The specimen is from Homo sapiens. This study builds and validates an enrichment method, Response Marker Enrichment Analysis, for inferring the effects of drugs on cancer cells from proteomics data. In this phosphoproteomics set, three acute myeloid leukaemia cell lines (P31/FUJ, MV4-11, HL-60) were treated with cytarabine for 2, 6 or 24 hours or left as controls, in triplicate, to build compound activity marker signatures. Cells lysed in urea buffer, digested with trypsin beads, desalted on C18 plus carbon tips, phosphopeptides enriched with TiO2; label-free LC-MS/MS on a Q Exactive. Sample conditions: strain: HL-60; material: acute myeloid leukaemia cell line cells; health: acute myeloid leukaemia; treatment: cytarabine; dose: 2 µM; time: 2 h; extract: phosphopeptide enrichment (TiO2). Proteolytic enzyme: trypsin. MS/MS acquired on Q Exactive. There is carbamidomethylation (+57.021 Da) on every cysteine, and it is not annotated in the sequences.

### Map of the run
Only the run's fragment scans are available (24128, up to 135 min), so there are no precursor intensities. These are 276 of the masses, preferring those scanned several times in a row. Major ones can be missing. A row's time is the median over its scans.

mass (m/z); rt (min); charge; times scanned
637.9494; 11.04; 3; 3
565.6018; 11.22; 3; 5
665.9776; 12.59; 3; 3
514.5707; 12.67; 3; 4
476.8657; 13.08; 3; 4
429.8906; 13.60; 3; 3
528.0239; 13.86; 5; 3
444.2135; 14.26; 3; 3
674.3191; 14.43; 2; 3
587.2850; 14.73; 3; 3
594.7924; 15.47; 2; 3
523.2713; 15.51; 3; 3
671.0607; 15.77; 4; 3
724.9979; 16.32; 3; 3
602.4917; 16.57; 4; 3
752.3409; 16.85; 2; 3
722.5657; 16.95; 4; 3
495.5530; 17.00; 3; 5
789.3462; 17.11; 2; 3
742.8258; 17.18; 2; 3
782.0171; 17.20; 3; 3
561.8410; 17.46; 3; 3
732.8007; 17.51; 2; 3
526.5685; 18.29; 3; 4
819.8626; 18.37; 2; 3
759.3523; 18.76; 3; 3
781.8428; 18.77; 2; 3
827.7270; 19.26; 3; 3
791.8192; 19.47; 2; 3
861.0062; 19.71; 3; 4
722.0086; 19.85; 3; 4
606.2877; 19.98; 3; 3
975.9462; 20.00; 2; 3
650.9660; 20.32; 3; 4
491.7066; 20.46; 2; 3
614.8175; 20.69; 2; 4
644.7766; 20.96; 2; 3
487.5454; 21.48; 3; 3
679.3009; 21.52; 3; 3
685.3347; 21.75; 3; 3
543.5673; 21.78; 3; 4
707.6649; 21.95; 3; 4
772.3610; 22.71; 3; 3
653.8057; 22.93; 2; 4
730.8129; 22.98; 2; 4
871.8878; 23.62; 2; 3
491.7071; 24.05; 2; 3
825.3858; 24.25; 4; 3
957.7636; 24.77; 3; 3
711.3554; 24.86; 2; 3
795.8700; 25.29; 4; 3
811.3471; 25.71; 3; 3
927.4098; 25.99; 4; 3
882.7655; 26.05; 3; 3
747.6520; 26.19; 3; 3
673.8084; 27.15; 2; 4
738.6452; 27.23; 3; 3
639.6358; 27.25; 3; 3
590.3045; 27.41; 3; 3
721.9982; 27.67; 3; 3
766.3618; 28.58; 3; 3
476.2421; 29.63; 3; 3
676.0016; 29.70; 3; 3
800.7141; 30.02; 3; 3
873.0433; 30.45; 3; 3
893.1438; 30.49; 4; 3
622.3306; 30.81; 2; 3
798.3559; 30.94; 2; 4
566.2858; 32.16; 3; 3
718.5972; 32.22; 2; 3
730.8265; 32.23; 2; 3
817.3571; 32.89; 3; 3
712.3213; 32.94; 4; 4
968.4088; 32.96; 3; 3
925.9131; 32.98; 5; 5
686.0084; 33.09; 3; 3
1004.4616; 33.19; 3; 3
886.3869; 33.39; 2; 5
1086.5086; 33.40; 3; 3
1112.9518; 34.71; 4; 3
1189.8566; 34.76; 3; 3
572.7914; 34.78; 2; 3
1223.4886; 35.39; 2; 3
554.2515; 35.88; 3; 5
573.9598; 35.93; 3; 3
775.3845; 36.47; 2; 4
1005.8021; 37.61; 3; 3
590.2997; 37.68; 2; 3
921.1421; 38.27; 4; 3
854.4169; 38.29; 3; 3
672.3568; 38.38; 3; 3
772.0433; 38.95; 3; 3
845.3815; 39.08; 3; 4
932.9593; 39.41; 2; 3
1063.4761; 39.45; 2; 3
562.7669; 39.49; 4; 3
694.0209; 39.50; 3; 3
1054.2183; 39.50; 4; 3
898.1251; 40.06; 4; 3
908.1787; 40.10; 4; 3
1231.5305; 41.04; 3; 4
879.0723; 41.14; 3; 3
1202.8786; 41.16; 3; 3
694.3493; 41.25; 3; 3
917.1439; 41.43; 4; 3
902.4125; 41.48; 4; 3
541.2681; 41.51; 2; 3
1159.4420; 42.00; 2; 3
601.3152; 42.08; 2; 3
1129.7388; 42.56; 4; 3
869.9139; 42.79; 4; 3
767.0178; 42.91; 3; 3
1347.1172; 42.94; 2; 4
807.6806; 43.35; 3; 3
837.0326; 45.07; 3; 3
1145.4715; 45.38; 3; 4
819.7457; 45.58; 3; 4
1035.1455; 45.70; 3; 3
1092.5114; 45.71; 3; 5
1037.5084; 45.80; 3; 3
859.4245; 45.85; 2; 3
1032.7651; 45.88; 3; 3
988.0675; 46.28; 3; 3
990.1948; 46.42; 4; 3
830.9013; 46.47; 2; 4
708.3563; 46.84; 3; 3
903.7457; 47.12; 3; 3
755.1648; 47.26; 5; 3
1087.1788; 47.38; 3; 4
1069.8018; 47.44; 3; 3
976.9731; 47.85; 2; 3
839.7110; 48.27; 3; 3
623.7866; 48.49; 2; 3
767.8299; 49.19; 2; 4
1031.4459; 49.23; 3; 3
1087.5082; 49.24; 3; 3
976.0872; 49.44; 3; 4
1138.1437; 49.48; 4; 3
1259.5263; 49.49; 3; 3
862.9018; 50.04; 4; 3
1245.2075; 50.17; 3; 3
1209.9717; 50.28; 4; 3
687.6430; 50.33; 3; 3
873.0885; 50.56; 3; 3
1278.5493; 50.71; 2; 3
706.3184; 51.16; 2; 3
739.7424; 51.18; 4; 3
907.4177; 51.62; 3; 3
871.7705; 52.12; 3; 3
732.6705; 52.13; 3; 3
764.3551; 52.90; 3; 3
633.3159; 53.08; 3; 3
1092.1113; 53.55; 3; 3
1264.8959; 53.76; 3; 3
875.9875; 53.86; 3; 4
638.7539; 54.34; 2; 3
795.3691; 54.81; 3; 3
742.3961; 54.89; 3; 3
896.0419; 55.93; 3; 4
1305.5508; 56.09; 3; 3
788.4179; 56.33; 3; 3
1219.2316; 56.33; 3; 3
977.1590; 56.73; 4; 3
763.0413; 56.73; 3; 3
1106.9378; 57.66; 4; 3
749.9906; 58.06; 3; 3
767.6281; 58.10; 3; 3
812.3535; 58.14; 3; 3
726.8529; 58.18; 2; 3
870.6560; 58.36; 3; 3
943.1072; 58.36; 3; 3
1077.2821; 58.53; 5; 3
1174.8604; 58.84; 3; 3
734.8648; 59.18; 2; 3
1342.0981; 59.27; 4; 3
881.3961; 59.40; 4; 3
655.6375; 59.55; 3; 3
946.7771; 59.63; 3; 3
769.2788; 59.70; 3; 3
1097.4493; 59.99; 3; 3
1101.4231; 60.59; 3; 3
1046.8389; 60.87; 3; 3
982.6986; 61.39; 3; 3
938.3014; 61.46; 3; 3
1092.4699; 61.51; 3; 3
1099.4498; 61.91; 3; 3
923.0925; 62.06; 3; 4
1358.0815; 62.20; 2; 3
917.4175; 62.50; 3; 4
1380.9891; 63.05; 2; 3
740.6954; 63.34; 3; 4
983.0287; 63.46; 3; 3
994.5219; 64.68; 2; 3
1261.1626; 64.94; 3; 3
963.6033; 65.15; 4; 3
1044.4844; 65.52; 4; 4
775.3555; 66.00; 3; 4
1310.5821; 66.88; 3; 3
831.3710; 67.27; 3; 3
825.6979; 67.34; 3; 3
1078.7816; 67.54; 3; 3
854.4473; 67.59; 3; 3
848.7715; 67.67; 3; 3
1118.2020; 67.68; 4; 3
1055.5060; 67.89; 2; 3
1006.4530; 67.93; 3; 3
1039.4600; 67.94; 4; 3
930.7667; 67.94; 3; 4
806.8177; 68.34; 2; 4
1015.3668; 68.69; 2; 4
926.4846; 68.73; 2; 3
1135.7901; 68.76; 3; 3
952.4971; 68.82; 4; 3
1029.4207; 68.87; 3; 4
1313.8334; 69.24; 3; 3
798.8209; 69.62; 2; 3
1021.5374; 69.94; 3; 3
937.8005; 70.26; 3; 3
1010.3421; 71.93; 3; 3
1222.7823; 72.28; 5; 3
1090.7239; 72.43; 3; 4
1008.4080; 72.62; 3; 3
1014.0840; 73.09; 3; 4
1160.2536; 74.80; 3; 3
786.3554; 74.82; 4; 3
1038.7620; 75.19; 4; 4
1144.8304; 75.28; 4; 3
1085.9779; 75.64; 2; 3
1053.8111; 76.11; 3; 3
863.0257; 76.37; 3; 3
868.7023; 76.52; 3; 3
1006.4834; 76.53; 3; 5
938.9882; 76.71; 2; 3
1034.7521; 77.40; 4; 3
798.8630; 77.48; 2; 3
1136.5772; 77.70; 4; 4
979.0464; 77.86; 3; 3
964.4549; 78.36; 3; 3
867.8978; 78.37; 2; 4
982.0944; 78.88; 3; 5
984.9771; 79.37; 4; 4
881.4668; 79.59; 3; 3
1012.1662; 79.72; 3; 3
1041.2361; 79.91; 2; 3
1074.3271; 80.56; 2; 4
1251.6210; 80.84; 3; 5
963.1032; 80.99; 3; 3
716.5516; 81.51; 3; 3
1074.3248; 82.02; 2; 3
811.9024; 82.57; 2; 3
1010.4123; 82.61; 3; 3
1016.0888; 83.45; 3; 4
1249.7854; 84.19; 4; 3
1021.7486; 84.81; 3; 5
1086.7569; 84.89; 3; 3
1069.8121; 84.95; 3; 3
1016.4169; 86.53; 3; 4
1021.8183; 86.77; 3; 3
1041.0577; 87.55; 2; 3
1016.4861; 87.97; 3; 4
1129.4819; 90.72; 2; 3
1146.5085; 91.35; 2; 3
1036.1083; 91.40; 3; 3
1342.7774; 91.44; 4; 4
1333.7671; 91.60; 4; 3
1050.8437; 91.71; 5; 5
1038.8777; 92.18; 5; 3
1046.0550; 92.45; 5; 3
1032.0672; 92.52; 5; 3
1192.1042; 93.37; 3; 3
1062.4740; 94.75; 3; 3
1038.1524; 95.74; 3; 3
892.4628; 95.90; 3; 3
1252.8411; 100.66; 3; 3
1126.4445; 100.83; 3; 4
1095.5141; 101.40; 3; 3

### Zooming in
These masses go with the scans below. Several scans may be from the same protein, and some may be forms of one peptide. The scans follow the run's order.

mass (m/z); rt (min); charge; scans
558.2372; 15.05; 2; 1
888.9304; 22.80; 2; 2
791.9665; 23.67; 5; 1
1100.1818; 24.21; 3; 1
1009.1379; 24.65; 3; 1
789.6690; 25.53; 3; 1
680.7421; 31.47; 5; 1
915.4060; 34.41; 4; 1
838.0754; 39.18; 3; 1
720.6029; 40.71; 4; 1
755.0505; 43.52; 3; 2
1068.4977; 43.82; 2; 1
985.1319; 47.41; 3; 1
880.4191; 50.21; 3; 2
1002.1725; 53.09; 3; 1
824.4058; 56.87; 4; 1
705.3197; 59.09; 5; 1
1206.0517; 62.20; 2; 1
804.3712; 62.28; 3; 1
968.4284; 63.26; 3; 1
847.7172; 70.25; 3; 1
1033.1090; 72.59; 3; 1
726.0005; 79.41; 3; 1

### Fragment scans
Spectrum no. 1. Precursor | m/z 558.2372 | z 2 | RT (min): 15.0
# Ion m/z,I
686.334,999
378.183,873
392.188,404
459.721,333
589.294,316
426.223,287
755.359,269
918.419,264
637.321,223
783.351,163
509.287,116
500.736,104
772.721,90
Proposed peptide: VYS[+79.9663]PYNHR
Conf.: very strong
Source protein: E3 ubiquitin-protein ligase Topors (TOPORS, Q9NS56)
Interpreted peaks: y3 = 426.22; y4 = 589.29; y5 = 686.33; y6-H3PO4 = 755.36; y6-H3PO4(2+) = 378.18; y7-H3PO4 = 918.42; y7-H3PO4(2+) = 459.72

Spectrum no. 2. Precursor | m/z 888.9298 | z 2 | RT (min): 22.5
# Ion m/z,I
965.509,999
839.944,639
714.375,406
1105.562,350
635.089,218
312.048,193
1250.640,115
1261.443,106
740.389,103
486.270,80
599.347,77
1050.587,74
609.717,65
Proposed peptide: SISASKAS[+79.9663]PPGDLQNPK
Conf.: strong
Source protein: DNA fragmentation factor subunit alpha (DFFA, O00273)
Interpreted peaks: y4 = 486.27; y5 = 599.35; y6 = 714.38; y9 = 965.51; y11-H3PO4 = 1105.56; p-H3PO4(2+) = 839.94

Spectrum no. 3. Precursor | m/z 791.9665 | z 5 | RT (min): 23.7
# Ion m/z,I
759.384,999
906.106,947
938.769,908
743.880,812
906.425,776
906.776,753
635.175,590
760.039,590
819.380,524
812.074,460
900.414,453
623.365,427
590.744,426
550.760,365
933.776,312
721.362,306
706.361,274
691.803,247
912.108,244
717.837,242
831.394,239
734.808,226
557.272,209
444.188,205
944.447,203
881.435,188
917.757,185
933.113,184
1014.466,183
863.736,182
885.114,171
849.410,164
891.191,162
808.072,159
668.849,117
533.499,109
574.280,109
Proposed peptide: NNSQIASGQNQPQAAAGSHQLSM[+15.9949]GQPHNAAGPS[+79.9663]PHTLR
Conf.: strong
Source protein: Rho GTPase-activating protein 17 (ARHGAP17, Q68EM7)
Interpreted peaks: y5 = 623.37; y8 = 944.45; y13(2+) = 717.84; y25(3+) = 863.74; y26(3+) = 906.43; y27(3+) = 938.77; b4 = 444.19; b5 = 557.27; b9 = 900.41; b10 = 1014.47; y13-H3PO4(2+) = 668.85

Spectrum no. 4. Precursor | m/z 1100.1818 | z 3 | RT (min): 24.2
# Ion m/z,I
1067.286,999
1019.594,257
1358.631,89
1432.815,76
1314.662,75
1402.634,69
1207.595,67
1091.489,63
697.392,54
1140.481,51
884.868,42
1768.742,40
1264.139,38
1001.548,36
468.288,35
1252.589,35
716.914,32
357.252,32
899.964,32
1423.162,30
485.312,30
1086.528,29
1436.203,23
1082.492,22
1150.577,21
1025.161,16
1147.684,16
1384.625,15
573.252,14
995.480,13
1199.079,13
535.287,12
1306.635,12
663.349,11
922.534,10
Proposed peptide: SLENETLNKEEDCHS[+79.9663]PTSKPPKPDQPLK
Conf.: very strong
Source protein: Eukaryotic translation initiation factor 4B (EIF4B, P23588)
Interpreted peaks: y3 = 357.25; y4 = 485.31; y6 = 697.39; y8 = 922.53; y9 = 1019.59; y10 = 1147.68; y13 = 1432.82; y13(2+) = 716.91; b5 = 573.25; b12 = 1402.63; b19(2+) = 1140.48; y4-NH3 = 468.29; y16-H3PO4(2+) = 899.96; y19-H3PO4(2+) = 1086.53; y20-H3PO4(2+) = 1150.58; y21-H3PO4(2+) = 1207.60; y22-H3PO4(2+) = 1264.14; y23-H3PO4(2+) = 1314.66; y25-H3PO4(2+) = 1436.20; b12-H2O = 1384.63; b15-H3PO4 = 1768.74; b15-H3PO4(2+) = 884.87; b19-H3PO4(2+) = 1091.49; b22-H3PO4(2+) = 1252.59; b24-H3PO4(2+) = 1358.63; int PPKPD = 535.29; int PPKPDQ = 663.35

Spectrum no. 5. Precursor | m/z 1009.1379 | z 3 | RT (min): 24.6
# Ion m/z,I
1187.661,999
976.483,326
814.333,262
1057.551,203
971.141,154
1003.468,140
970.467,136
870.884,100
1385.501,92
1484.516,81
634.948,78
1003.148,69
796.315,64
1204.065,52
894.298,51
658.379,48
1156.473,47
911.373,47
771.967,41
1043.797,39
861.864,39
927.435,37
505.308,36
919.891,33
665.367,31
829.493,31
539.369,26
Proposed peptide: ES[+79.9663]RQESDPEDDDVKKPALQSSVVATSK
Conf.: weak
Next best: ESRQES[+79.9663]DPEDDDVKKPALQSSVVATSK (very weak)
Source protein: Pinin (PNN, Q9H307)
Interpreted peaks for the leading candidate: y5 = 505.31; y12 = 1187.66; y13(2+) = 658.38; y15(2+) = 771.97; y16(2+) = 829.49; y20(2+) = 1057.55; b15(2+) = 919.89; b7-H3PO4 = 814.33; b7-H2O = 894.30; b8-H3PO4 = 911.37; b12-H3PO4 = 1385.50; b15-H3PO4(2+) = 870.88; p-H3PO4(3+) = 976.48; p-H2O(3+) = 1003.15; p-NH3(3+) = 1003.47

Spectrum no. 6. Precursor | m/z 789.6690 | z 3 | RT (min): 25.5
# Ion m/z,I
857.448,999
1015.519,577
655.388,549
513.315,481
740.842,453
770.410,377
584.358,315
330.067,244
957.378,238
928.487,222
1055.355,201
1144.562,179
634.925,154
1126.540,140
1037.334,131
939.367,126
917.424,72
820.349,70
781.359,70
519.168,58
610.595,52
Proposed peptide: SVS[+79.9663]ESHTSCPAESASDAAPLQR
Conf.: very weak
Next best: SVSES[+79.9663]HTSCPAESASDAAPLQR (very weak); S[+79.9663]VSESHTSCPAESASDAAPLQR (very weak); SVSESHT[+79.9663]SCPAESASDAAPLQR (very weak)
Source protein: TBC1 domain family member 22A (TBC1D22A, Q8WUA7)
Interpreted peaks for the leading candidate: y4 = 513.32; y5 = 584.36; y6 = 655.39; y7 = 770.41; y8 = 857.45; y9 = 928.49; y10 = 1015.52; y11 = 1144.56; b9 = 1055.36; y11-H2O = 1126.54; b9-H3PO4 = 957.38; b9-H2O = 1037.33; b9-H2O(2+) = 519.17

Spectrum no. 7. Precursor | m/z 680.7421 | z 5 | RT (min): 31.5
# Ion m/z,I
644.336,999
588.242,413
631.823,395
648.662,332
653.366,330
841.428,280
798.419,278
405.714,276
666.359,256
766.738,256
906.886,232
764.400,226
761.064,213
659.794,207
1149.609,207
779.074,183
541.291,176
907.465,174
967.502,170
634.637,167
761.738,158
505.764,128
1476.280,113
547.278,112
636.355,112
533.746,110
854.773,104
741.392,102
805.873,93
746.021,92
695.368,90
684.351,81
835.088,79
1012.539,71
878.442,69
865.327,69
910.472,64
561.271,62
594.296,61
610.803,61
Proposed peptide: QGRPTLQEGPGLQQKPRPEAEPPS[+79.9663]PPSGDLR
Conf.: strong
Source protein: TBC1 domain family member 22A (TBC1D22A, Q8WUA7)
Interpreted peaks: y5 = 547.28; y6 = 644.34; y7 = 741.39; b6 = 653.37; b8 = 910.47; b9 = 967.50; b21(2+) = 1149.61; b21(3+) = 766.74; y8-H3PO4(2+) = 405.71; y9-H3PO4 = 907.47; b6-NH3 = 636.36; b7-NH3 = 764.40

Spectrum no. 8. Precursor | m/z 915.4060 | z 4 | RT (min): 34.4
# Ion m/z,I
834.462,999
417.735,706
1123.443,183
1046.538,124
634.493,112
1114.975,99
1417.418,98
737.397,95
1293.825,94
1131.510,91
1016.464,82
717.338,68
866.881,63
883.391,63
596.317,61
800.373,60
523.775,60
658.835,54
Proposed peptide: NFSRPDGLEDSEDSKEDENVPT[+79.9663]APDPPSQHLR
Conf.: very weak
Next best: NFSRPDGLEDS[+79.9663]EDSKEDENVPTAPDPPSQHLR (very weak); NFSRPDGLEDSEDS[+79.9663]KEDENVPTAPDPPSQHLR (very weak)
Source protein: Tax1-binding protein 1 (TAX1BP1, Q86VP1), if the peptide is right
Interpreted peaks for the leading candidate: y6 = 737.40; y7 = 834.46; y7(2+) = 417.74; y9 = 1046.54; y9(2+) = 523.78; b6 = 717.34; b10 = 1131.51

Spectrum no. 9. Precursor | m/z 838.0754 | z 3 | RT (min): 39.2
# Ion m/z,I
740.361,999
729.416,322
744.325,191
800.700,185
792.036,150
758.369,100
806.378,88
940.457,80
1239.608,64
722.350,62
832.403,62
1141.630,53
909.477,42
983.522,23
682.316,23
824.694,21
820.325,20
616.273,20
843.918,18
Proposed peptide: HTTFEQPVFSVSKQS[+79.9663]PPISTSK
Conf.: weak
Next best: HTTFEQPVFSVS[+79.9663]KQSPPISTSK (very weak)
Source protein: Dual specificity protein kinase TTK (TTK, P33981), if the peptide is right
Interpreted peaks for the leading candidate: y7 = 729.42; y11 = 1239.61; b5 = 616.27; b6 = 744.33; b8 = 940.46; y11-H3PO4 = 1141.63; p-NH3(3+) = 832.40

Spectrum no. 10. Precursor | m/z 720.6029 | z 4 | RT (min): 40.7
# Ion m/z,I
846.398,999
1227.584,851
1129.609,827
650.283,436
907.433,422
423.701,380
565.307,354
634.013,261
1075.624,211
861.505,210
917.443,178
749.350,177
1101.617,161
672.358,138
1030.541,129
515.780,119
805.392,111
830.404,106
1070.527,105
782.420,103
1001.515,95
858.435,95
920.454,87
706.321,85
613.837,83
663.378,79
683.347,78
Proposed peptide: ETAAGGLTLKEERS[+79.9663]PQTLAPVGEDAMK
Conf.: weak
Next best: ET[+79.9663]AAGGLTLKEERSPQTLAPVGEDAMK (very weak); ETAAGGLTLKEERSPQT[+79.9663]LAPVGEDAMK (very weak)
Source protein: Symplekin (SYMPK, Q92797), if the peptide is right
Interpreted peaks for the leading candidate: y6 = 650.28; y7 = 749.35; y8 = 846.40; y8(2+) = 423.70; y9 = 917.44; y10 = 1030.54; y17-H3PO4(2+) = 920.45; b8-H2O = 683.35

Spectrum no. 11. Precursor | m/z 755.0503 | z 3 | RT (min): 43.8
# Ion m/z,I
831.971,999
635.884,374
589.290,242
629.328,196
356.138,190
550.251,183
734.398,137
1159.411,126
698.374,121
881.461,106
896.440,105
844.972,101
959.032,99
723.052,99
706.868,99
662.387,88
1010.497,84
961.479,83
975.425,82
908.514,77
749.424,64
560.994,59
Proposed peptide: TFLDKDAQRLS[+79.9663]PIPEEVPK
Conf.: strong
Source protein: Remodeling and spacing factor 1 (RSF1, Q96T23)
Interpreted peaks: y6 = 698.37; y8 = 908.51; b15(2+) = 896.44; b17(2+) = 1010.50; y15-H3PO4(2+) = 844.97; y17-H3PO4(2+) = 959.03; b11-H3PO4(2+) = 629.33; b13-H3PO4(2+) = 734.40

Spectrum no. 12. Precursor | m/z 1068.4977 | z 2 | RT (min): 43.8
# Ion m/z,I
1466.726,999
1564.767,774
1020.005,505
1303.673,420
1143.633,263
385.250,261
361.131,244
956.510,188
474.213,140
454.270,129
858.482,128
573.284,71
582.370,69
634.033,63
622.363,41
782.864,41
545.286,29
Proposed peptide: SSGEIVYCGQVFEKS[+79.9663]PLR
Conf.: strong
Source protein: Large ribosomal subunit protein eL20 (RPL18A, Q02543)
Interpreted peaks: y3 = 385.25; b4 = 361.13; b5 = 474.21; b6 = 573.28; y4-H3PO4 = 454.27; y5-H3PO4 = 582.37; y7-H3PO4 = 858.48; y13-H3PO4 = 1564.77

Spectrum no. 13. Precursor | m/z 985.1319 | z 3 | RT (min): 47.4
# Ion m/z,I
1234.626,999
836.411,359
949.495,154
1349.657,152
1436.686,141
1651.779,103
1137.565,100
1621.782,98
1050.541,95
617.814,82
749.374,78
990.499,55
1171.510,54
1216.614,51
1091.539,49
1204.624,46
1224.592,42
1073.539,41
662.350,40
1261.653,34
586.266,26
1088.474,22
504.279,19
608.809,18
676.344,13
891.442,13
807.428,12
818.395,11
Proposed peptide: S[+79.9663]QSLPHSATVTLGGTSDPSTLSSSALSER
Conf.: very weak
Next best: SQS[+79.9663]LPHSATVTLGGTSDPSTLSSSALSER (very weak); SQSLPHS[+79.9663]ATVTLGGTSDPSTLSSSALSER (very weak); SQSLPHSAT[+79.9663]VTLGGTSDPSTLSSSALSER (very weak)
Source protein: TBC1 domain family member 22A (TBC1D22A, Q8WUA7)
Interpreted peaks for the leading candidate: y4 = 504.28; y6 = 662.35; y7 = 749.37; y8 = 836.41; y9 = 949.50; y10 = 1050.54; y11 = 1137.57; y12 = 1234.63; y12(2+) = 617.81; y13 = 1349.66; y14 = 1436.69; y17 = 1651.78; b10 = 1088.47; y8-H2O = 818.40; y12-H2O = 1216.61; y12-H2O(2+) = 608.81; b9-H3PO4 = 891.44; b10-H3PO4 = 990.50; b11-H3PO4 = 1091.54; b11-H2O = 1171.51; b11-H2O(2+) = 586.27; b12-H3PO4 = 1204.62; b13-H3PO4 = 1261.65; b17-H3PO4 = 1621.78

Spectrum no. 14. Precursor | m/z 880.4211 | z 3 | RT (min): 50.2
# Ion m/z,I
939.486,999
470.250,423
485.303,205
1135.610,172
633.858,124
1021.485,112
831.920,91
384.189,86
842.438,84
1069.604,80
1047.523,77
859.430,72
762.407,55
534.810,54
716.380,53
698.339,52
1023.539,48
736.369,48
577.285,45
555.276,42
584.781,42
Proposed peptide: GDLGPASPSQELGS[+79.9663]QPVPGGDGAPALGK
Conf.: very weak
Next best: GDLGPAS[+79.9663]PSQELGSQPVPGGDGAPALGK (very weak); GDLGPASPS[+79.9663]QELGSQPVPGGDGAPALGK (very weak)
Source protein: Taperin (TPRN, Q4KMQ1), if the peptide is right
Interpreted peaks for the leading candidate: y5 = 485.30; y10 = 842.44; y11 = 939.49; y11(2+) = 470.25; y13 = 1135.61; y21(2+) = 1021.49; int PSQEL = 555.28

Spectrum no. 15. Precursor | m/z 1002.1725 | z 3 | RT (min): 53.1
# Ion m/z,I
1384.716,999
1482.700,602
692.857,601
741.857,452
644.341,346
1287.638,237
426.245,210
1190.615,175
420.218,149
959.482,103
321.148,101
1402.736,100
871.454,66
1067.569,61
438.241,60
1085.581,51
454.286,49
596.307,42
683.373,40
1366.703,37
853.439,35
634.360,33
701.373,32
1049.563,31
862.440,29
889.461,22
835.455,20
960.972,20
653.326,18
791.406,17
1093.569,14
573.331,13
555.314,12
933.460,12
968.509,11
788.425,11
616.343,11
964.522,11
Proposed peptide: AVTTVTQSTPVPGPSVPPPEELQVS[+79.9663]PGPR
Conf.: strong
Source protein: Host cell factor 1 (HCFC1, P51610)
Interpreted peaks: y4 = 426.25; y8 = 933.46; y13 = 1482.70; y13(2+) = 741.86; b6 = 573.33; b7 = 701.37; b8 = 788.43; b9 = 889.46; b11 = 1085.58; y9-H3PO4 = 964.52; y10-H3PO4 = 1093.57; y11-H3PO4 = 1190.62; y12-H3PO4(2+) = 644.34; y13-H3PO4 = 1384.72; y13-H3PO4(2+) = 692.86; b6-H2O = 555.31; b7-H2O = 683.37; b9-H2O = 871.45; b10-H2O = 968.51; b11-H2O = 1067.57

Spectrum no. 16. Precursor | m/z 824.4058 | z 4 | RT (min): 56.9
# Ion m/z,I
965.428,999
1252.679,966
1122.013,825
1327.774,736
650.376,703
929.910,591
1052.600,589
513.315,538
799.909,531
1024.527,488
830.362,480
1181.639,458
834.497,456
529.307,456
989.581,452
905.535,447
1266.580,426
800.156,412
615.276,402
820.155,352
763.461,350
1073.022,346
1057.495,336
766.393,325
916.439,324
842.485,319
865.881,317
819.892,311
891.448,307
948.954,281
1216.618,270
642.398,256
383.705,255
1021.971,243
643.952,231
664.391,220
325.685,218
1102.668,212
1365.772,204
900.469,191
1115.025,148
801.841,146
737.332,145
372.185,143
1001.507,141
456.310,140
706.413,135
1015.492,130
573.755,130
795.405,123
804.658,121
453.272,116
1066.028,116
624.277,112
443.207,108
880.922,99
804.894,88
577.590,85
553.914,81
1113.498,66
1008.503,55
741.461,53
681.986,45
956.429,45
Proposed peptide: RPAERSS[+79.9663]PGQTPEEGAQALAEFAALHGPALR
Conf.: moderate
Next best: RPAERS[+79.9663]SPGQTPEEGAQALAEFAALHGPALR (very weak)
Source protein: Tubulin--tyrosine ligase-like protein 12 (TTLL12, Q14166)
Interpreted peaks for the leading candidate: y5 = 513.32; y6 = 650.38; y6(2+) = 325.69; y7 = 763.46; y8 = 834.50; y9 = 905.54; y9(2+) = 453.27; y10 = 1052.60; y11 = 1181.64; y12 = 1252.68; y13 = 1365.77; y20(2+) = 1024.53; b10(2+) = 573.76; b11(2+) = 624.28; b13(2+) = 737.33; b14(2+) = 801.84; b15(2+) = 830.36; b15(3+) = 553.91; b16(2+) = 865.88; b16(3+) = 577.59; b17(2+) = 929.91; b18(2+) = 965.43; b18(3+) = 643.95; b19(2+) = 1021.97; b20(2+) = 1057.50; b21(2+) = 1122.01; b24(2+) = 1266.58; b7-H3PO4 = 766.39; b7-H3PO4(2+) = 383.71; b11-H2O(2+) = 615.28; b17-H3PO4(2+) = 880.92; b18-H3PO4(2+) = 916.44; b18-H2O(2+) = 956.43; b20-H3PO4(2+) = 1008.50; b21-H3PO4(2+) = 1073.02; b21-NH3(2+) = 1113.50; p-H3PO4(4+) = 799.91; p-H2O(4+) = 819.89; p-NH3(4+) = 820.16; p-H3PO4(4+) iso1 = 800.16

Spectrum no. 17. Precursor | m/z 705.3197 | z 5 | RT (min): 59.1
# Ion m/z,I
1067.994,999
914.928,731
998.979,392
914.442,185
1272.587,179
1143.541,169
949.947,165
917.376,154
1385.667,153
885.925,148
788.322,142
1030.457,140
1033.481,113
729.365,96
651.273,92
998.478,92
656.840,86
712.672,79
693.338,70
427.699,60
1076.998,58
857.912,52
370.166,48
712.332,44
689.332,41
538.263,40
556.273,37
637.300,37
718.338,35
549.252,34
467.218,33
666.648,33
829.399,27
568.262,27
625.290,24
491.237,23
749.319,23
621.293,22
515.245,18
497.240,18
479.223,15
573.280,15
Proposed peptide: STAPSAAASASASAAASS[+79.9663]PAGGGAEALELLEHCGVCR
Conf.: weak
Next best: STAPSAAASASASAAAS[+79.9663]SPAGGGAEALELLEHCGVCR (very weak); STAPSAAAS[+79.9663]ASASAAASSPAGGGAEALELLEHCGVCR (very weak); STAPSAAASASAS[+79.9663]AAASSPAGGGAEALELLEHCGVCR (very weak)
Source protein: Transcription intermediary factor 1-beta (TRIM28, Q13263), if the peptide is right
Interpreted peaks for the leading candidate: y4 = 491.24; y5 = 651.27; y6 = 788.32; y7 = 917.38; y8 = 1030.46; y9 = 1143.54; y10 = 1272.59; y11 = 1385.67; y11(2+) = 693.34; y16(2+) = 885.93; y17(2+) = 914.44; y18(2+) = 949.95; y19(2+) = 998.48; b6 = 515.25; b6-H2O = 497.24; b7-H2O = 568.26

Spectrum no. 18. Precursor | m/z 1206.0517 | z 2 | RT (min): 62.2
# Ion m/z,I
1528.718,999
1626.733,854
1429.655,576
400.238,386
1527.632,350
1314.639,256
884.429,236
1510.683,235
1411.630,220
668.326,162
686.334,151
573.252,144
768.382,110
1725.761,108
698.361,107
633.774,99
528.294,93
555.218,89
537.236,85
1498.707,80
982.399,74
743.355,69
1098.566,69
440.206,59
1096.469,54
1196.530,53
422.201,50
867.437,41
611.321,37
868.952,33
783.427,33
Proposed peptide: ENLTDLVVDTDTLGES[+79.9663]TQPQR
Conf.: moderate
Next best: ENLTDLVVDTDTLGEST[+79.9663]QPQR (very weak)
Source protein: Mediator of DNA damage checkpoint protein 1 (MDC1, Q14676)
Interpreted peaks for the leading candidate: y4 = 528.29; y8 = 982.40; y10 = 1196.53; y13 = 1527.63; y15 = 1725.76; b5 = 573.25; b6 = 686.33; y5-H2O = 611.32; y6-H3PO4 = 698.36; y8-H3PO4 = 884.43; y10-H3PO4 = 1098.57; y12-H3PO4 = 1314.64; y13-H3PO4 = 1429.66; y14-H3PO4 = 1528.72; b6-H2O = 668.33; b7-NH3 = 768.38; b8-NH3 = 867.44

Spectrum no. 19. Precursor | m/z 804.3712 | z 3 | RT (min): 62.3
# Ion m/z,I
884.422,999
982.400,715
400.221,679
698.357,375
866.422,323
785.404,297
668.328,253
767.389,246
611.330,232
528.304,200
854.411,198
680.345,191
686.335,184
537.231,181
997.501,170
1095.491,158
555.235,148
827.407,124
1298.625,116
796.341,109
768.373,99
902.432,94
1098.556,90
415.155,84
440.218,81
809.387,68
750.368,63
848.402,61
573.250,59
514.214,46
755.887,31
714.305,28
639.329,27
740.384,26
Proposed peptide: ENLTDLVVDTDTLGEST[+79.9663]QPQR
Conf.: strong
Next best: ENLTDLVVDTDTLGES[+79.9663]TQPQR (very weak)
Source protein: Mediator of DNA damage checkpoint protein 1 (MDC1, Q14676)
Interpreted peaks for the leading candidate: y6 = 796.34; y8 = 982.40; y9 = 1095.49; b5 = 573.25; b6 = 686.34; b7 = 785.40; y5-H3PO4 = 611.33; y6-H3PO4 = 698.36; y7-H3PO4 = 827.41; y8-H3PO4 = 884.42; y9-H3PO4 = 997.50; y10-H3PO4 = 1098.56; b4-H2O = 440.22; b5-H2O = 555.24; b6-H2O = 668.33; b7-H2O = 767.39; b7-NH3 = 768.37; b12-H2O = 1298.63

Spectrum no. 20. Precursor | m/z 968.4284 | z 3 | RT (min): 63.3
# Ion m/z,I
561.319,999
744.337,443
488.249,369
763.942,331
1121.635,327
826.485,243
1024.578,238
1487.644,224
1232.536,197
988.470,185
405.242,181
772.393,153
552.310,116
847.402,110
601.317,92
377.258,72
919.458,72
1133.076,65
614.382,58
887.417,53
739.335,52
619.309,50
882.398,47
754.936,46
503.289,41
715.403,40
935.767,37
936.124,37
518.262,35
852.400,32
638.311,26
Proposed peptide: LLDLS[+79.9663]DSTSVASFPSADETDGNLPESR
Conf.: very weak
Next best: LLDLSDSTSVAS[+79.9663]FPSADETDGNLPESR (very weak); LLDLSDS[+79.9663]TSVASFPSADETDGNLPESR (very weak); LLDLSDSTS[+79.9663]VASFPSADETDGNLPESR (very weak)
Source protein: Rho-associated protein kinase 1 (ROCK1, Q13464), if the peptide is right
Interpreted peaks for the leading candidate: y4 = 488.25; y7 = 772.39; y8 = 887.42; y9 = 988.47; y11 = 1232.54; y14 = 1487.64; y14(2+) = 744.34; p-H3PO4(3+) = 935.77

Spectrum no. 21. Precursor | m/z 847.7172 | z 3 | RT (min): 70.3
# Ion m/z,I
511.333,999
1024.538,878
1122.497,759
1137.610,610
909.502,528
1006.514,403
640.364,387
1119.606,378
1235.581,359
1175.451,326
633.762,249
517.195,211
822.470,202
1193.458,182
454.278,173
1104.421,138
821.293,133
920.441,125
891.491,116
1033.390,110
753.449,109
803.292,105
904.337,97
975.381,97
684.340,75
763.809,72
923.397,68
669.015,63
Proposed peptide: SMDDDSGLTEAALLDSS[+79.9663]LEGPLPK
Conf.: strong
Source protein: Symplekin (SYMPK, Q92797)
Interpreted peaks: y5 = 511.33; y6 = 640.36; y7 = 753.45; y8 = 920.44; y10 = 1122.50; y11 = 1235.58; b8 = 821.29; b12 = 1193.46; y8-H3PO4 = 822.47; y9-H3PO4 = 909.50; y10-H3PO4 = 1024.54; y11-H3PO4 = 1137.61; b8-H2O = 803.29; b9-H2O = 904.34; b10-H2O = 1033.39; b11-H2O = 1104.42; b12-H2O = 1175.45

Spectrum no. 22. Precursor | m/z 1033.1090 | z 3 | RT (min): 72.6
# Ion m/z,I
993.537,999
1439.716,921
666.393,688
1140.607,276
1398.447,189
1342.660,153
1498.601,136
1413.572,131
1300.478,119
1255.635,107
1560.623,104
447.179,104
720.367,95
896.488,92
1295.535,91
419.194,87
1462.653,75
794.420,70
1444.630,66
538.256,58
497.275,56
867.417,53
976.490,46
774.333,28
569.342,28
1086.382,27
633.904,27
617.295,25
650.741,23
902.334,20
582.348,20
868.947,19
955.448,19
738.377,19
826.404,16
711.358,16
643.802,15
Proposed peptide: KTS[+79.9663]FDQDS[+79.9663]DVDIFPSDFPTEPPSLPR
Conf.: weak
Next best: KT[+79.9663]SFDQDS[+79.9663]DVDIFPSDFPTEPPSLPR (very weak)
Source protein: DNA topoisomerase 2-beta (TOP2B, Q02880)
Interpreted peaks for the leading candidate: y5 = 569.34; y6 = 666.39; y8 = 896.49; y9 = 993.54; y9(2+) = 497.28; y10 = 1140.61; y11 = 1255.64; y12 = 1342.66; y13 = 1439.72; y13(2+) = 720.37; b7 = 902.33; b11 = 1398.45; b24(2+) = 1413.57; y13-H2O(2+) = 711.36; b9-H3PO4 = 1086.38; b11-H3PO4 = 1300.48; b11-H3PO4(2+) = 650.74; b13-H3PO4 = 1560.62

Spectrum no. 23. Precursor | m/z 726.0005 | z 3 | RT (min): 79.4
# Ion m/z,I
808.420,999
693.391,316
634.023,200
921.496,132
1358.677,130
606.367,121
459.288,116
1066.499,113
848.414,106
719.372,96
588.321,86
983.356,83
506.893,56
Proposed peptide: LTLEGCS[+79.9663]IDADIDSFIQAK
Conf.: weak
Next best: LT[+79.9663]LEGCSIDADIDSFIQAK (very weak)
Source protein: Proline-serine-threonine phosphatase-interacting protein 1 (PSTPIP1, O43586)
Interpreted peaks for the leading candidate: y4 = 459.29; y5 = 606.37; y6 = 693.39; y7 = 808.42; y8 = 921.50

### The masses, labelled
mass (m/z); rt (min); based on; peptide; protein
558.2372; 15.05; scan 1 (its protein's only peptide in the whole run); VYS[+79.9663]PYNHR; TOPORS (rests on one peptide)
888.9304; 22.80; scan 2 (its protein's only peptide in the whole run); SISASKAS[+79.9663]PPGDLQNPK; DFFA (rests on one peptide)
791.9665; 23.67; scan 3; NNSQIASGQNQPQAAAGSHQLSM[+15.9949]GQPHNAAGPS[+79.9663]PHTLR; ARHGAP17
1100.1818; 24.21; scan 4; SLENETLNKEEDCHS[+79.9663]PTSKPPKPDQPLK; EIF4B
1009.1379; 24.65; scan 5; ES[+79.9663]RQESDPEDDDVKKPALQSSVVATSK (site uncertain); PNN
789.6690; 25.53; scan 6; SVS[+79.9663]ESHTSCPAESASDAAPLQR (site uncertain); TBC1D22A
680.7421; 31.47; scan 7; QGRPTLQEGPGLQQKPRPEAEPPS[+79.9663]PPSGDLR; TBC1D22A
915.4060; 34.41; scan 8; NFSRPDGLEDSEDSKEDENVPT[+79.9663]APDPPSQHLR (only a guess); TAX1BP1, if the peptide is right
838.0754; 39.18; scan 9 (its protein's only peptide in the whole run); HTTFEQPVFSVSKQS[+79.9663]PPISTSK (uncertain); TTK, if the peptide is right (rests on one peptide)
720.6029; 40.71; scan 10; ETAAGGLTLKEERS[+79.9663]PQTLAPVGEDAMK (only a guess); SYMPK, if the peptide is right
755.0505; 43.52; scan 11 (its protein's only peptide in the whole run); TFLDKDAQRLS[+79.9663]PIPEEVPK; RSF1 (rests on one peptide)
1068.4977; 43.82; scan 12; SSGEIVYCGQVFEKS[+79.9663]PLR; RPL18A
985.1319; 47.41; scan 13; S[+79.9663]QSLPHSATVTLGGTSDPSTLSSSALSER (site uncertain); TBC1D22A
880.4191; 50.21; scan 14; GDLGPASPSQELGS[+79.9663]QPVPGGDGAPALGK (only a guess); TPRN, if the peptide is right
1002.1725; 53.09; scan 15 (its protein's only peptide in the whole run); AVTTVTQSTPVPGPSVPPPEELQVS[+79.9663]PGPR; HCFC1 (rests on one peptide)
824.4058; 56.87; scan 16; RPAERSS[+79.9663]PGQTPEEGAQALAEFAALHGPALR (site uncertain); TTLL12
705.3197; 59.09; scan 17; STAPSAAASASASAAASS[+79.9663]PAGGGAEALELLEHCGVCR (only a guess); TRIM28, if the peptide is right
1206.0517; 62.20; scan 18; ENLTDLVVDTDTLGES[+79.9663]TQPQR (site uncertain); MDC1
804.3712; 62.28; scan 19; ENLTDLVVDTDTLGEST[+79.9663]QPQR (site uncertain); MDC1
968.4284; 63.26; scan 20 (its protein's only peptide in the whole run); LLDLS[+79.9663]DSTSVASFPSADETDGNLPESR (only a guess); ROCK1, if the peptide is right (rests on one peptide)
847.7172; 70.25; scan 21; SMDDDSGLTEAALLDSS[+79.9663]LEGPLPK; SYMPK
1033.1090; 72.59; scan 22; KTS[+79.9663]FDQDS[+79.9663]DVDIFPSDFPTEPPSLPR (site uncertain); TOP2B
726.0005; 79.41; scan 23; LTLEGCS[+79.9663]IDADIDSFIQAK (site uncertain); PSTPIP1

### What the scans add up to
- Scans 6, 7 and 13: 3 peptides of TBC1 domain family member 22A (TBC1D22A, Q8WUA7). These scans cover residues 109-139 and 143-193 of its 517 residues.